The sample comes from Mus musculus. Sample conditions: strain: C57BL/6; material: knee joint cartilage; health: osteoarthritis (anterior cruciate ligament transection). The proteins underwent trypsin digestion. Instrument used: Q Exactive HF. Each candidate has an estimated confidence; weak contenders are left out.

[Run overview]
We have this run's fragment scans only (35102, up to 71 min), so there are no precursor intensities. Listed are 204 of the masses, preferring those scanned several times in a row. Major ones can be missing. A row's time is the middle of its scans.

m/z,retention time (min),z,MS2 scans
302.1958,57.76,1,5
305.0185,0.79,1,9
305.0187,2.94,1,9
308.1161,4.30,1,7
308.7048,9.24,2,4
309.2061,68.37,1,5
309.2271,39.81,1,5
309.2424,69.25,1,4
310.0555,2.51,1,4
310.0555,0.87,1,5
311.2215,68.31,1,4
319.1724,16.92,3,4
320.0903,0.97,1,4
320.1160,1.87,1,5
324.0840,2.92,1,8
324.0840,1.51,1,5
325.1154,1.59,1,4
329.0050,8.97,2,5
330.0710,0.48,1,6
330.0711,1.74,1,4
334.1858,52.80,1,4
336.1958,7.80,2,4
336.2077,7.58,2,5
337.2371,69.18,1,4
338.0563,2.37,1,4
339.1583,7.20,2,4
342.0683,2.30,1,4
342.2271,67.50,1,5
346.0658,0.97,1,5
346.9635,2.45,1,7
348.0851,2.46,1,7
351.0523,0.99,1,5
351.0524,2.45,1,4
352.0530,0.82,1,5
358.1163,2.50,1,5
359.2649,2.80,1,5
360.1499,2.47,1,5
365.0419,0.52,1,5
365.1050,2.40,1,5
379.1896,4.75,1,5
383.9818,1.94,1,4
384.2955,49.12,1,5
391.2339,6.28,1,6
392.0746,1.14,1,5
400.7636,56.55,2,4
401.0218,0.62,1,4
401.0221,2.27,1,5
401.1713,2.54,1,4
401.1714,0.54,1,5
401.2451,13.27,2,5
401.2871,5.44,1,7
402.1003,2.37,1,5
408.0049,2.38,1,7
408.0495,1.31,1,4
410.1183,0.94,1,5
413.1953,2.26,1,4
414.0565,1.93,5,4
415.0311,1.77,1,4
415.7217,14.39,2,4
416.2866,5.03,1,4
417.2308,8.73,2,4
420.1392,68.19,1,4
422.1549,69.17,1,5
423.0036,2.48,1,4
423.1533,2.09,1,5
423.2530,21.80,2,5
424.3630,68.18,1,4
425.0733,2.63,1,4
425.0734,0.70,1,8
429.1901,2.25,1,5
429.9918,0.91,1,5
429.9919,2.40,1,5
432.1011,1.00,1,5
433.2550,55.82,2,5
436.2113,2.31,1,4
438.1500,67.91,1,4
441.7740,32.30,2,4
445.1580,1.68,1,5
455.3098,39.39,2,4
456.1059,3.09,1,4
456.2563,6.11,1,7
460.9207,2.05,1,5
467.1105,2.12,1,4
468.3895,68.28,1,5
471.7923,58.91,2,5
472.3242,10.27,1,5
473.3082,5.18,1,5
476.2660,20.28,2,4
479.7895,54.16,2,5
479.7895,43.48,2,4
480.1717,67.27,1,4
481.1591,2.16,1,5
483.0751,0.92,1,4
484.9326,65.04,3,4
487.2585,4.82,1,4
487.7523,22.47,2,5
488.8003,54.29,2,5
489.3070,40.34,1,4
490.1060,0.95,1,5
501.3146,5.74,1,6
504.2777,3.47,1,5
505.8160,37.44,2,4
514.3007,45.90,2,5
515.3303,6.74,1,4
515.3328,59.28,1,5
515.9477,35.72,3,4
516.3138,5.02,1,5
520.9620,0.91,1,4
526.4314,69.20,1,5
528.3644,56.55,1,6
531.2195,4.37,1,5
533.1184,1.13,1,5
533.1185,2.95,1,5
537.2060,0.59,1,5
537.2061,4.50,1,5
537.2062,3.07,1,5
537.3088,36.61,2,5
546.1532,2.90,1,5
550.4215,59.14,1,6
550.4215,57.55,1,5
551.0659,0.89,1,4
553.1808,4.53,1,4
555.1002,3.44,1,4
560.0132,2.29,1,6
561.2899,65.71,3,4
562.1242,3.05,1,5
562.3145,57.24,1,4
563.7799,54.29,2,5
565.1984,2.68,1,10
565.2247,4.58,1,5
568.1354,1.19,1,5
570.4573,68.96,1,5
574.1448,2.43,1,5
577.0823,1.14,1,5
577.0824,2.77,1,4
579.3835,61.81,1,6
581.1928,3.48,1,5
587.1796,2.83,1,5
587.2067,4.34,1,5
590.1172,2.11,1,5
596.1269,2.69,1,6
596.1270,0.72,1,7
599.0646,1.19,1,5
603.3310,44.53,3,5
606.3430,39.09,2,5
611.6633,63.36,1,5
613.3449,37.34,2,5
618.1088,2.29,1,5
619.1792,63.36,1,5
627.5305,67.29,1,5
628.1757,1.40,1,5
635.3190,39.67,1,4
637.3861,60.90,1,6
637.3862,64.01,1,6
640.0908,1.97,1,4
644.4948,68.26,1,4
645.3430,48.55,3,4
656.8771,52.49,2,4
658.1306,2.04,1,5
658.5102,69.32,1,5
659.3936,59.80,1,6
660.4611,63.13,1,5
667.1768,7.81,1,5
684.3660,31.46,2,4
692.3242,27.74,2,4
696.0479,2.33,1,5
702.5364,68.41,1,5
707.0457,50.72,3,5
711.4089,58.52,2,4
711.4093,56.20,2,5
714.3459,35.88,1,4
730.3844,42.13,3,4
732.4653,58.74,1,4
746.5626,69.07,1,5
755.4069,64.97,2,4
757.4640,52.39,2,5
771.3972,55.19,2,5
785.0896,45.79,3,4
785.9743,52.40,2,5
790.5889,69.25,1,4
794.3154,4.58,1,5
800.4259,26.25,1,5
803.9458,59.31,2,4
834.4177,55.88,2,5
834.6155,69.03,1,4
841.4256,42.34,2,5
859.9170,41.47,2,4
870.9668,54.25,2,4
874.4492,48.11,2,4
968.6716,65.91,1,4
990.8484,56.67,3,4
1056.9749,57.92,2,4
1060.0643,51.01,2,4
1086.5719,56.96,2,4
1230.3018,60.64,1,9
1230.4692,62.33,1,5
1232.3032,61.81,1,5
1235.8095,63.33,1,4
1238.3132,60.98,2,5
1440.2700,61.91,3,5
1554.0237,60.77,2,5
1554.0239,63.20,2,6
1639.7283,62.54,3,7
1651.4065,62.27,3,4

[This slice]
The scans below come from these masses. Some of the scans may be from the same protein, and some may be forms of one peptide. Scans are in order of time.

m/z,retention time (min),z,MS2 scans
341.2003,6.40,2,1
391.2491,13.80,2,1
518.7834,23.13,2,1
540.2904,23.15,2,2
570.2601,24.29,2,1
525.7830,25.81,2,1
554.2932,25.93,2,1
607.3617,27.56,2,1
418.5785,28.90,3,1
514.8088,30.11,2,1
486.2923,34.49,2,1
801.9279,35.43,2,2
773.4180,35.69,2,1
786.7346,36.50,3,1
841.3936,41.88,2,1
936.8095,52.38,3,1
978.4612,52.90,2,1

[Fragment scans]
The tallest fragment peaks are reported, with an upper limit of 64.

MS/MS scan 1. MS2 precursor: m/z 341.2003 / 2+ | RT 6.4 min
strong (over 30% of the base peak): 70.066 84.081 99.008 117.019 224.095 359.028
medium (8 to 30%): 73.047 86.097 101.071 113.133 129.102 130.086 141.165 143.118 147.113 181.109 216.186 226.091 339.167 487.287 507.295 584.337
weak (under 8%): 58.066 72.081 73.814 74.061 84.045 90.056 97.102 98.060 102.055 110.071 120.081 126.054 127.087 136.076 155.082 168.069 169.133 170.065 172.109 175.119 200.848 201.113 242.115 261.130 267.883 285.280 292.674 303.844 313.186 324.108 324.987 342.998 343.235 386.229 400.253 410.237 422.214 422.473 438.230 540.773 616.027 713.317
Top candidate: PPSGPVK
Match probability: 98%
Annotated peaks: 147.113 is y1 | 343.235 is y3 | 400.253 is y4 | 487.287 is y5 | 584.337 is y6 | 292.674 is y6(2+) | 339.167 is b4 | 129.102 is y1-H2O | 130.086 is y1-NH3 | 242.115 is int(PSG) | 70.066 is imm(P) | 72.081 is imm(V) | 84.081 is imm(K-NH3)

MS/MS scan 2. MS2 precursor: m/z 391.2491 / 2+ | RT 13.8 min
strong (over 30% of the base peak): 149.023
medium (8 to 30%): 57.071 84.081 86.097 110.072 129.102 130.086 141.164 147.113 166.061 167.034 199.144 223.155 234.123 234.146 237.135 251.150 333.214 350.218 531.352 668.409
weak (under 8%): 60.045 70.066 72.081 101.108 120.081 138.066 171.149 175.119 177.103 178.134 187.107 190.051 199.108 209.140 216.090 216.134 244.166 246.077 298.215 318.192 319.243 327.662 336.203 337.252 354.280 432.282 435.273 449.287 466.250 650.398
Top candidate: LHVVVSK
Match probability: 99%
Annotated peaks: 147.113 is y1 | 234.146 is y2 | 333.214 is y3 | 432.282 is y4 | 531.352 is y5 | 668.409 is y6 | 251.150 is b2 | 350.218 is b3 | 449.287 is b4 | 129.102 is y1-H2O | 130.086 is y1-NH3 | 216.134 is y2-H2O | 650.398 is y6-H2O | 223.155 is a2 | 298.215 is int(VVV) | 336.203 is int(HVV) | 435.273 is int(HVVV) | 60.045 is imm(S) | 72.081 is imm(V) | 84.081 is imm(K-NH3) | 86.097 is imm(L/I) | 101.108 is imm(K) | 110.072 is imm(H)

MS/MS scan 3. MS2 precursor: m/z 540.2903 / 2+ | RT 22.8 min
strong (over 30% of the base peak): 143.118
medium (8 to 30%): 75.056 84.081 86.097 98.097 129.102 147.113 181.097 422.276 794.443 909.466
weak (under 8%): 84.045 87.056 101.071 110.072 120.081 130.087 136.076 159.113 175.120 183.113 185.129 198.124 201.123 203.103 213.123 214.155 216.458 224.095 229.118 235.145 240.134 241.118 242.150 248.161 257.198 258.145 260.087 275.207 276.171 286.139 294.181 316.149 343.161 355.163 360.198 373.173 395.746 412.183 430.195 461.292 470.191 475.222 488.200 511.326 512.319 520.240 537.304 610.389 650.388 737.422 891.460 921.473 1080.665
Top candidate: [Carbamidomethyl]-IDGSLDFKK
Match probability: 90%
Annotated peaks: 147.113 is y1 | 275.207 is y2 | 422.276 is y3 | 537.304 is y4 | 650.388 is y5 | 737.422 is y6 | 794.443 is y7 | 909.466 is y8 | 286.139 is b2 | 343.161 is b3 | 430.195 is b4 | 129.102 is y1-H2O | 130.087 is y1-NH3 | 257.198 is y2-H2O | 891.460 is y8-H2O | 412.183 is b4-H2O | 143.118 is a1 | 258.145 is a2 | 183.113 is int(SL-H2O) | 201.123 is int(SL) | 229.118 is int(LD) | 260.087 is int(DGS) | 276.171 is int(FK) | 316.149 is int(SLD) | 373.173 is int(DGSL) | 84.081 is imm(K-NH3) | 86.097 is imm(L/I) | 120.081 is imm(F)

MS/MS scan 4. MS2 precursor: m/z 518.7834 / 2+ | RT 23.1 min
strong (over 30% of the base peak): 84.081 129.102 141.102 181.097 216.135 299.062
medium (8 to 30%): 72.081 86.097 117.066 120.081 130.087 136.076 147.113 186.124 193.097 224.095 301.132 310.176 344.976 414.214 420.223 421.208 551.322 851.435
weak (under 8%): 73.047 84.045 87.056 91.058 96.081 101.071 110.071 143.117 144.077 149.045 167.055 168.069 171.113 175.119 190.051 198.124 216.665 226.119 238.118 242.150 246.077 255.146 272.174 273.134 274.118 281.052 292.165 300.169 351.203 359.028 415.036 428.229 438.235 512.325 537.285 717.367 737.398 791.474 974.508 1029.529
Top candidate: [Carbamidomethyl]-KNWIQYK
Match probability: 90%
Annotated peaks: 147.113 is y1 | 310.176 is y2 | 438.235 is y3 | 551.322 is y4 | 737.398 is y5 | 851.435 is y6 | 186.124 is b1 | 300.169 is b2 | 129.102 is y1-H2O | 130.087 is y1-NH3 | 292.165 is y2-H2O | 420.223 is y3-H2O | 421.208 is y3-NH3 | 272.174 is a2 | 414.214 is int(NWI) | 428.229 is int(WIQ) | 84.045 is imm(Q-NH3) | 84.081 is imm(K-NH3) | 86.097 is imm(L/I) | 87.056 is imm(N) | 101.071 is imm(Q) | 136.076 is imm(Y)

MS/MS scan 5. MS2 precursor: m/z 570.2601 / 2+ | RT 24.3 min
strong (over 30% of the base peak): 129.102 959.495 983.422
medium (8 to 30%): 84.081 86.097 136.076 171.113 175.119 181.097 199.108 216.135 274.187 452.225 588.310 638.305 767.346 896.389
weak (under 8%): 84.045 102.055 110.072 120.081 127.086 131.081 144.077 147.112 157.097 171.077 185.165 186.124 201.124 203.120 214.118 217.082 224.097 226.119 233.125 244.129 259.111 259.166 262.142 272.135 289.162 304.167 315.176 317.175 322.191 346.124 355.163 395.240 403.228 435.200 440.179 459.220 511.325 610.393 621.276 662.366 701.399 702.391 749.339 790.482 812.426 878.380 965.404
Top candidate: [Carbamidomethyl]-VSEEWYNR
Match probability: 85%
Competing matches: something else - 15%
Annotated peaks: 175.119 is y1 | 289.162 is y2 | 452.225 is y3 | 638.305 is y4 | 767.346 is y5 | 896.389 is y6 | 983.422 is y7 | 157.097 is b1 | 244.129 is b2 | 965.404 is b7 | 272.135 is y2-NH3 | 435.200 is y3-NH3 | 621.276 is y4-NH3 | 749.339 is y5-H2O | 878.380 is y6-H2O | 226.119 is b2-H2O | 355.163 is b3-H2O | 129.102 is a1 | 216.135 is a2 | 217.082 is int(SE) | 346.124 is int(SEE) | 84.045 is imm(E-H2O) | 102.055 is imm(E) | 136.076 is imm(Y)

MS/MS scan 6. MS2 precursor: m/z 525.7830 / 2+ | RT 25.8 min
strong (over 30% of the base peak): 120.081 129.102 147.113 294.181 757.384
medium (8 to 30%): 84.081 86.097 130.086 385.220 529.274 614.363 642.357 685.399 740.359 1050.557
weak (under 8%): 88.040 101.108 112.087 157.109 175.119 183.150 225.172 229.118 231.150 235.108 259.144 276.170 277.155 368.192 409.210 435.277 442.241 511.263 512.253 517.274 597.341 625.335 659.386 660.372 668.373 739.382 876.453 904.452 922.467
Top candidate: RIDGSLDFK
Match probability: 99%
Annotated peaks: 147.113 is y1 | 294.181 is y2 | 409.210 is y3 | 385.220 is b3 | 442.241 is b4 | 529.274 is b5 | 642.357 is b6 | 757.384 is b7 | 904.452 is b8 | 129.102 is y1-H2O | 130.086 is y1-NH3 | 276.170 is y2-H2O | 277.155 is y2-NH3 | 876.453 is y8-H2O | 368.192 is b3-NH3 | 511.263 is b5-H2O | 625.335 is b6-NH3 | 740.359 is b7-NH3 | 614.363 is a6 | 517.274 is precursor-NH3(2+) | 1050.557 is precursor | 229.118 is int(ID) | 84.081 is imm(K-NH3) | 86.097 is imm(L/I) | 88.040 is imm(D) | 101.108 is imm(K) | 112.087 is imm(R-NH3) | 120.081 is imm(F)

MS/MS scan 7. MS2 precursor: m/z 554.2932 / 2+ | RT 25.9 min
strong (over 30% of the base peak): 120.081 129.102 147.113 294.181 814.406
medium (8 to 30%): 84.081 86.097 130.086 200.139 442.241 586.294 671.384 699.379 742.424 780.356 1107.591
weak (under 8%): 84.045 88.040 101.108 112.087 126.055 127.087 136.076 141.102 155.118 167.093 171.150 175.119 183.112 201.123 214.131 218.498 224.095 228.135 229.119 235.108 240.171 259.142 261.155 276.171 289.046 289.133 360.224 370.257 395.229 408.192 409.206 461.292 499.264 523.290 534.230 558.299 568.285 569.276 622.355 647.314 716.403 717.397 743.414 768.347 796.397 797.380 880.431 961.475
Against scan 6, the neutral mass is about 57.02 Da heavier. Recurring here: that scan's y1, y2 and y3. Shifted by that mass: that scan's b3 to 442.241, b4 to 499.264, b5 to 586.294, b6 to 699.379, b7 to 814.406.
Top candidate: [Carbamidomethyl]-RIDGSLDFK
Match probability: 85%
Competing matches: something else - 15%
Annotated peaks: 147.113 is y1 | 294.181 is y2 | 409.206 is y3 | 214.131 is b1 | 442.241 is b3 | 499.264 is b4 | 586.294 is b5 | 699.379 is b6 | 814.406 is b7 | 961.475 is b8 | 129.102 is y1-H2O | 130.086 is y1-NH3 | 276.171 is y2-H2O | 568.285 is b5-H2O | 796.397 is b7-H2O | 797.380 is b7-NH3 | 558.299 is a5 | 671.384 is a6 | 183.112 is int(SL-H2O) | 201.123 is int(SL) | 229.119 is int(ID) | 84.081 is imm(K-NH3) | 86.097 is imm(L/I) | 88.040 is imm(D) | 101.108 is imm(K) | 112.087 is imm(R-NH3) | 120.081 is imm(F)

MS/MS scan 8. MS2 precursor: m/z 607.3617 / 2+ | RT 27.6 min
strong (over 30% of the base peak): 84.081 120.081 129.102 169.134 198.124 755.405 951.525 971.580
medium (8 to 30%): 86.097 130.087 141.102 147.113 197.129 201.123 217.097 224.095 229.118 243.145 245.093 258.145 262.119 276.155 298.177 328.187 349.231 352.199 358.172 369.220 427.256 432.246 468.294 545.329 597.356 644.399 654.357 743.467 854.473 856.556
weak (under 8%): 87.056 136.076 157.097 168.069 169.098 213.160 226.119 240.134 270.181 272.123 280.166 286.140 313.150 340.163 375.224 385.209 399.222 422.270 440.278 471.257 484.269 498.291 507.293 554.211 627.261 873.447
Top candidate: [Carbamidomethyl]-GKDIVVLGVEK
Match probability: 70%
Competing matches: something else - 30%
Annotated peaks: 147.113 is y1 | 276.155 is y2 | 375.224 is y3 | 432.246 is y4 | 545.329 is y5 | 644.399 is y6 | 743.467 is y7 | 856.556 is y8 | 971.580 is y9 | 243.145 is b2 | 358.172 is b3 | 471.257 is b4 | 129.102 is y1-H2O | 130.087 is y1-NH3 | 258.145 is y2-H2O | 226.119 is b2-NH3 | 340.163 is b3-H2O | 87.056 is a1 | 270.181 is int(VLG) | 286.140 is int(GVE) | 328.187 is int(DIV) | 399.222 is int(LGVE) | 427.256 is int(DIVV) | 84.081 is imm(K-NH3) | 86.097 is imm(L/I)

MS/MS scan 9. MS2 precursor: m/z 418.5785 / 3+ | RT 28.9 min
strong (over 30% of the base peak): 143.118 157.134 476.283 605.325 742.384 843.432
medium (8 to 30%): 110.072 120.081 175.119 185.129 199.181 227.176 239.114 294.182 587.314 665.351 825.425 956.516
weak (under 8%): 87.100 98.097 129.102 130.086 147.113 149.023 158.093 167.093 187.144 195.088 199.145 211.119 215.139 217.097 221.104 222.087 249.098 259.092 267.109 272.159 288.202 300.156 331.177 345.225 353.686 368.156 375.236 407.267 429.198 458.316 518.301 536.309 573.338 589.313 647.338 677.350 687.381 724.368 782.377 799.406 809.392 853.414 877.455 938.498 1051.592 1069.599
Top candidate: ALLLTHETSIR
Match probability: 99%
Annotated peaks: 175.119 is y1 | 288.202 is y2 | 375.236 is y3 | 476.283 is y4 | 605.325 is y5 | 742.384 is y6 | 843.432 is y7 | 956.516 is y8 | 1069.599 is y9 | 185.129 is b2 | 158.093 is y1-NH3 | 587.314 is y5-H2O | 724.368 is y6-H2O | 825.425 is y7-H2O | 938.498 is y8-H2O | 1051.592 is y9-H2O | 157.134 is a2 | 187.144 is int(LT-CO) | 199.181 is int(LL-CO) | 211.119 is int(TH-CO) | 215.139 is int(LT) | 221.104 is int(TH-H2O) | 227.176 is int(LL) | 239.114 is int(TH) | 249.098 is int(HE-H2O) | 267.109 is int(HE) | 368.156 is int(THE) | 110.072 is imm(H)

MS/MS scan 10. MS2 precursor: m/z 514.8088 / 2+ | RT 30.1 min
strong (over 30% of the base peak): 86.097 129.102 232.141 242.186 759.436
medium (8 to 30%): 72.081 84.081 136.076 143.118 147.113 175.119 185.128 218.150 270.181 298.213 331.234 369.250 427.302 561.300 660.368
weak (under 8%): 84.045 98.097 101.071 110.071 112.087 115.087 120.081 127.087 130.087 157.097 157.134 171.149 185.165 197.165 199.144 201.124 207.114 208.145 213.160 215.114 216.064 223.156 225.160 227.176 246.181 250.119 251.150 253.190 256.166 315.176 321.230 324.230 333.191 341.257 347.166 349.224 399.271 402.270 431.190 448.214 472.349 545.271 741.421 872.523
Top candidate: [Carbamidomethyl]-VIVVITDGR
Match probability: 85%
Competing matches: something else - 15%
Annotated peaks: 175.119 is y1 | 232.141 is y2 | 347.166 is y3 | 448.214 is y4 | 561.300 is y5 | 660.368 is y6 | 759.436 is y7 | 872.523 is y8 | 157.097 is b1 | 270.181 is b2 | 369.250 is b3 | 215.114 is y2-NH3 | 431.190 is y4-NH3 | 741.421 is y7-H2O | 129.102 is a1 | 242.186 is a2 | 341.257 is a3 | 171.149 is int(VV-CO) | 185.165 is int(IV-CO) | 199.144 is int(VV) | 213.160 is int(IV) | 72.081 is imm(V) | 86.097 is imm(L/I) | 112.087 is imm(R-NH3)

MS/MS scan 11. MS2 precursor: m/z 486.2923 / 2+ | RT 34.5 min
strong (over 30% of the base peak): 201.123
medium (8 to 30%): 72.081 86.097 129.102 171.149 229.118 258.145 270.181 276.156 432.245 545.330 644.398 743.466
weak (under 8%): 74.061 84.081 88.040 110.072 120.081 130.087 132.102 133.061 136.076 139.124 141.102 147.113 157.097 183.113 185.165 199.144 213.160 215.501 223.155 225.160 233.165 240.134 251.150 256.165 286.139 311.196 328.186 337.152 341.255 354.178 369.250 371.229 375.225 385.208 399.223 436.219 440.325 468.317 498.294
Top candidate: DIVVLGVEK
Match probability: 99%
Annotated peaks: 147.113 is y1 | 276.156 is y2 | 375.225 is y3 | 432.245 is y4 | 545.330 is y5 | 644.398 is y6 | 743.466 is y7 | 229.118 is b2 | 328.186 is b3 | 129.102 is y1-H2O | 130.087 is y1-NH3 | 258.145 is y2-H2O | 88.040 is a1 | 201.123 is a2 | 157.097 is int(GV) | 171.149 is int(VV-CO) | 185.165 is int(IV-CO) | 199.144 is int(VV) | 213.160 is int(IV) | 270.181 is int(VLG) | 286.139 is int(GVE) | 369.250 is int(VVLG) | 399.223 is int(LGVE) | 72.081 is imm(V) | 84.081 is imm(K-NH3) | 86.097 is imm(L/I)

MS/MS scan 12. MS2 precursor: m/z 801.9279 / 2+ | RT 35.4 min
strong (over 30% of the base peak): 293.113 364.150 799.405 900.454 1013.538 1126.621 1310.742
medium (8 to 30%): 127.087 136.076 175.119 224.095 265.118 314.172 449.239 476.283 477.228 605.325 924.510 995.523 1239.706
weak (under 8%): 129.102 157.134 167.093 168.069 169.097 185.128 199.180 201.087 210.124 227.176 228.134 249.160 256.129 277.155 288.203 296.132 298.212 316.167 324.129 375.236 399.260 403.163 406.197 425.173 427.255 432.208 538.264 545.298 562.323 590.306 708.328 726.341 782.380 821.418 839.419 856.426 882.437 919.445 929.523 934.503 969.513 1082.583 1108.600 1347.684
Compared with scan 9, this peptide measures about 349.13 Da heavier. Shared peaks include scan 9's y1, y2, y3, y4 and y5.
Top candidate: YEALLLTH[Carbamidomethyl]ETSIR
Match probability: 90%
Annotated peaks: 175.119 is y1 | 288.203 is y2 | 375.236 is y3 | 476.283 is y4 | 605.325 is y5 | 799.405 is y6 | 900.454 is y7 | 1013.538 is y8 | 1126.621 is y9 | 1239.706 is y10 | 1310.742 is y11 | 293.113 is b2 | 364.150 is b3 | 782.380 is y6-NH3 | 882.437 is y7-H2O | 995.523 is y8-H2O | 265.118 is a2 | 157.134 is int(AL-CO) | 185.128 is int(AL) | 199.180 is int(LL-CO) | 201.087 is int(EA) | 227.176 is int(LL) | 298.212 is int(ALL) | 314.172 is int(EAL) | 324.129 is int(H[Carbamidomethyl]E) | 427.255 is int(EALL) | 538.264 is int(LTH[Carbamidomethyl]E) | 136.076 is imm(Y)

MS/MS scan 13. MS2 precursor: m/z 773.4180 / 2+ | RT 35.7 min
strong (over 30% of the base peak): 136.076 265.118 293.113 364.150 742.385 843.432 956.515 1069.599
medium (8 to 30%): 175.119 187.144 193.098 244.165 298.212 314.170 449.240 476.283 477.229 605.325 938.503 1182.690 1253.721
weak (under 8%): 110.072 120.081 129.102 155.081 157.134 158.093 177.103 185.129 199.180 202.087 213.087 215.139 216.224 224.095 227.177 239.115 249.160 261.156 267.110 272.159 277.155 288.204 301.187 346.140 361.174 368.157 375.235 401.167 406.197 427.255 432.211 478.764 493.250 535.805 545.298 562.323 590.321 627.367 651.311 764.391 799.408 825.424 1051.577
Compared with scan 12, this peptide measures about 57.02 Da lighter. Shared peaks include that scan's b2, b3, y1, y2, y3, y4 and y5. Moved by the same mass: that scan's y6 to 742.385, y7 to 843.432, y8 to 956.515, y9 to 1069.599, y10 to 1182.690.
Top candidate: YEALLLTHETSIR
Match probability: 99%
Annotated peaks: 175.119 is y1 | 288.204 is y2 | 375.235 is y3 | 476.283 is y4 | 605.325 is y5 | 742.385 is y6 | 843.432 is y7 | 956.515 is y8 | 478.764 is y8(2+) | 1069.599 is y9 | 1182.690 is y10 | 1253.721 is y11 | 627.367 is y11(2+) | 293.113 is b2 | 364.150 is b3 | 590.321 is b5 | 158.093 is y1-NH3 | 825.424 is y7-H2O | 938.503 is y8-H2O | 346.140 is b3-H2O | 265.118 is a2 | 562.323 is a5 | 157.134 is int(AL-CO) | 185.129 is int(AL) | 187.144 is int(LT-CO) | 199.180 is int(LL-CO) | 215.139 is int(LT) | 227.177 is int(LL) | 239.115 is int(TH) | 267.110 is int(HE) | 298.212 is int(ALL) | 314.170 is int(EAL) | 368.157 is int(THE) | 427.255 is int(EALL) | 110.072 is imm(H) | 136.076 is imm(Y)

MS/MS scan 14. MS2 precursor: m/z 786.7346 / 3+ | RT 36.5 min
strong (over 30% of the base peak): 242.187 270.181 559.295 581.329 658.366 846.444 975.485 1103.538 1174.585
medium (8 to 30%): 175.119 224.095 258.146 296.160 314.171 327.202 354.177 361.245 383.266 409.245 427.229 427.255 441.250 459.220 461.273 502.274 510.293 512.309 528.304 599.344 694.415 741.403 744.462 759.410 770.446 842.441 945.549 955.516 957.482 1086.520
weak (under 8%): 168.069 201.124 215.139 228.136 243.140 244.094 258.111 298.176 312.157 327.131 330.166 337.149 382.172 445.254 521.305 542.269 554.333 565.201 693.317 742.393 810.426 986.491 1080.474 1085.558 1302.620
Top candidate: [Carbamidomethyl]-IVLESLQDTQAQESTVGGGVNR
Match probability: 70%
Competing matches: something else - 30%
Annotated peaks: 175.119 is y1 | 445.254 is y4 | 502.274 is y5 | 559.295 is y6 | 658.366 is y7 | 759.410 is y8 | 846.444 is y9 | 975.485 is y10 | 1103.538 is y11 | 1174.585 is y12 | 270.181 is b2 | 383.266 is b3 | 512.309 is b4 | 599.344 is b5 | 955.516 is b8 | 542.269 is y6-NH3 | 741.403 is y8-H2O | 742.393 is y8-NH3 | 957.482 is y10-H2O | 1086.520 is y11-NH3 | 581.329 is b5-H2O | 694.415 is b6-H2O | 242.187 is a2 | 201.124 is int(SL) | 244.094 is int(QD) | 258.111 is int(QE) | 258.146 is int(TVG) | 312.157 is int(LES-H2O) | 330.166 is int(LES)

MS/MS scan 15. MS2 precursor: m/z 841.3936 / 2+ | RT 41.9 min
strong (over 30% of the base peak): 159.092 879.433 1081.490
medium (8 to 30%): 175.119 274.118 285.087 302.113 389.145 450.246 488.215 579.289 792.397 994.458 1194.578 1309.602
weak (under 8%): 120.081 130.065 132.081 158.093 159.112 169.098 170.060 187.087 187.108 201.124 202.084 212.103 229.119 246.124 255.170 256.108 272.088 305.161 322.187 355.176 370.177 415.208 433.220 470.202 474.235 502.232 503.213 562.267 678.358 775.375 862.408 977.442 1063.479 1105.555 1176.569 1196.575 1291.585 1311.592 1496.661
Top candidate: VSWDISDSNVEQFR
Match probability: 99%
Annotated peaks: 175.119 is y1 | 322.187 is y2 | 450.246 is y3 | 579.289 is y4 | 678.358 is y5 | 792.397 is y6 | 879.433 is y7 | 994.458 is y8 | 1081.490 is y9 | 1194.578 is y10 | 1309.602 is y11 | 187.108 is b2 | 488.215 is b4 | 158.093 is y1-NH3 | 305.161 is y2-NH3 | 433.220 is y3-NH3 | 562.267 is y4-NH3 | 775.375 is y6-NH3 | 862.408 is y7-NH3 | 977.442 is y8-NH3 | 1063.479 is y9-H2O | 1176.569 is y10-H2O | 1291.585 is y11-H2O | 169.098 is b2-H2O | 355.176 is b3-H2O | 470.202 is b4-H2O | 159.112 is a2 | 201.124 is int(IS) | 202.084 is int(SN) | 229.119 is int(DI) | 246.124 is int(SW-CO) | 256.108 is int(SW-H2O) | 274.118 is int(SW) | 302.113 is int(WD) | 389.145 is int(SWD) | 502.232 is int(SWDI) | 120.081 is imm(F) | 159.092 is imm(W)

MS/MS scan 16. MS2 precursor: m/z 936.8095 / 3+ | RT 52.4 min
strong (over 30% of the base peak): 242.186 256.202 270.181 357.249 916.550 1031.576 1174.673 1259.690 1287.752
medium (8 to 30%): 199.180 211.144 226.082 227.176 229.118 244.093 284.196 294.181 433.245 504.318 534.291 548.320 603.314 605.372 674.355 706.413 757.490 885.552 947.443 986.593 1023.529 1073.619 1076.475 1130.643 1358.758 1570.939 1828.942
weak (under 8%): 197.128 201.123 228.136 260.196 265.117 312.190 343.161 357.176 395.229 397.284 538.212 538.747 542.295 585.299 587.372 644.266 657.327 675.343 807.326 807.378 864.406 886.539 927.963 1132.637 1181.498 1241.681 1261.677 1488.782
Top candidate: [Carbamidomethyl]-IVYTSADGTEINEVEVDPITTFPLK
Match probability: 70%
Competing matches: something else - 30%
Annotated peaks: 260.196 is y2 | 357.249 is y3 | 504.318 is y4 | 706.413 is y6 | 916.550 is y8 | 1031.576 is y9 | 1130.643 is y10 | 1259.690 is y11 | 1358.758 is y12 | 270.181 is b2 | 433.245 is b3 | 534.291 is b4 | 864.406 is b8 | 294.181 is y5-H2O(2+) | 1241.681 is y11-H2O | 603.314 is b5-H2O | 674.355 is b6-H2O | 947.443 is b9-H2O | 242.186 is a2 | 201.123 is int(EV-CO) | 211.144 is int(PI) | 226.082 is int(NE-H2O) | 228.136 is int(IN) | 229.118 is int(EV) | 244.093 is int(NE) | 265.117 is int(YT) | 312.190 is int(PIT) | 343.161 is int(NEV) | 357.176 is int(EIN)

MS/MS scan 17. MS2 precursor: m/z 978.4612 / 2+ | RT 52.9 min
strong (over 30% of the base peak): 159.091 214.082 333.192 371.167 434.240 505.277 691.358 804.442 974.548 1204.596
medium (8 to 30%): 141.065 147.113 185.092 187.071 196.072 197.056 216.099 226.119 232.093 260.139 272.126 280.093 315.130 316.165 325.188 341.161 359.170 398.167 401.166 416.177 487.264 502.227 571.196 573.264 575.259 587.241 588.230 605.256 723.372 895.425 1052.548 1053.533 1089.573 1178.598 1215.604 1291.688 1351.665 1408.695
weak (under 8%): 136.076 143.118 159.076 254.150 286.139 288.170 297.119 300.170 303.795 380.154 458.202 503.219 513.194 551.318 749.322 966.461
Top candidate: [Carbamidomethyl]-SSTTNGFDDGIIWATWK
Match probability: 70%
Competing matches: something else - 30%
Annotated peaks: 147.113 is y1 | 333.192 is y2 | 434.240 is y3 | 505.277 is y4 | 691.358 is y5 | 804.442 is y6 | 974.548 is y8 | 1089.573 is y9 | 1204.596 is y10 | 1351.665 is y11 | 1408.695 is y12 | 232.093 is b2 | 605.256 is b6 | 316.165 is y2-NH3 | 487.264 is y4-H2O | 214.082 is b2-H2O | 315.130 is b3-H2O | 416.177 is b4-H2O | 587.241 is b6-H2O | 588.230 is b6-NH3 | 216.099 is int(TN) | 286.139 is int(DGI) | 300.170 is int(IW) | 341.161 is int(WAT-H2O) | 359.170 is int(WAT) | 401.166 is int(DDGI) | 159.091 is imm(W)

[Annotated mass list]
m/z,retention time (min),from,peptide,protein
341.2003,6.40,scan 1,PPSGPVK,Col14a1
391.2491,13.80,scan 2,LHVVVSK,Col14a1
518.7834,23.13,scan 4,[Carbamidomethyl]-KNWIQYK,Fgg
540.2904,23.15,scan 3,[Carbamidomethyl]-IDGSLDFKK,Fgg
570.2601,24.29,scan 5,[Carbamidomethyl]-VSEEWYNR,Col14a1
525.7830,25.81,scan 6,RIDGSLDFK,Fgg
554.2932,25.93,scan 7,[Carbamidomethyl]-RIDGSLDFK,Fgg
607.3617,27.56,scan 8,[Carbamidomethyl]-GKDIVVLGVEK (uncertain),"Psma7, if the peptide is right"
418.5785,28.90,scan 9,ALLLTHETSIR,Fgg
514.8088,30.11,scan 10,[Carbamidomethyl]-VIVVITDGR,Col14a1
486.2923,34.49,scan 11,DIVVLGVEK,Psma7
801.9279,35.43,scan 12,YEALLLTH[Carbamidomethyl]ETSIR,Fgg
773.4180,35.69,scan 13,YEALLLTHETSIR,Fgg
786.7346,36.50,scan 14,[Carbamidomethyl]-IVLESLQDTQAQESTVGGGVNR (uncertain),"Col14a1, if the peptide is right"
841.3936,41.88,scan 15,VSWDISDSNVEQFR,Col14a1
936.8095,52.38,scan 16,[Carbamidomethyl]-IVYTSADGTEINEVEVDPITTFPLK (uncertain),"Col14a1, if the peptide is right"
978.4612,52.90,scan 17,[Carbamidomethyl]-SSTTNGFDDGIIWATWK (uncertain),"Fgg, if the peptide is right"

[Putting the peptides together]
- Scans 1, 2, 5, 10 and 15: 5 peptides of Collagen alpha-1(XIV) chain (Col14a1, Q80X19). These scans cover residues 754-767, 838-845, 852-858, 1138-1146 and 1361-1367 of its 1797 residues. Scans 14 and 16 may belong here too.
- Scans 3, 4, 6, 7, 9, 12 and 13: 5 peptides of Fibrinogen gamma chain (Fgg, Q8VCM7). These scans cover residues 121-133 and 222-237 of its 436 residues. Scan 17 may belong here too.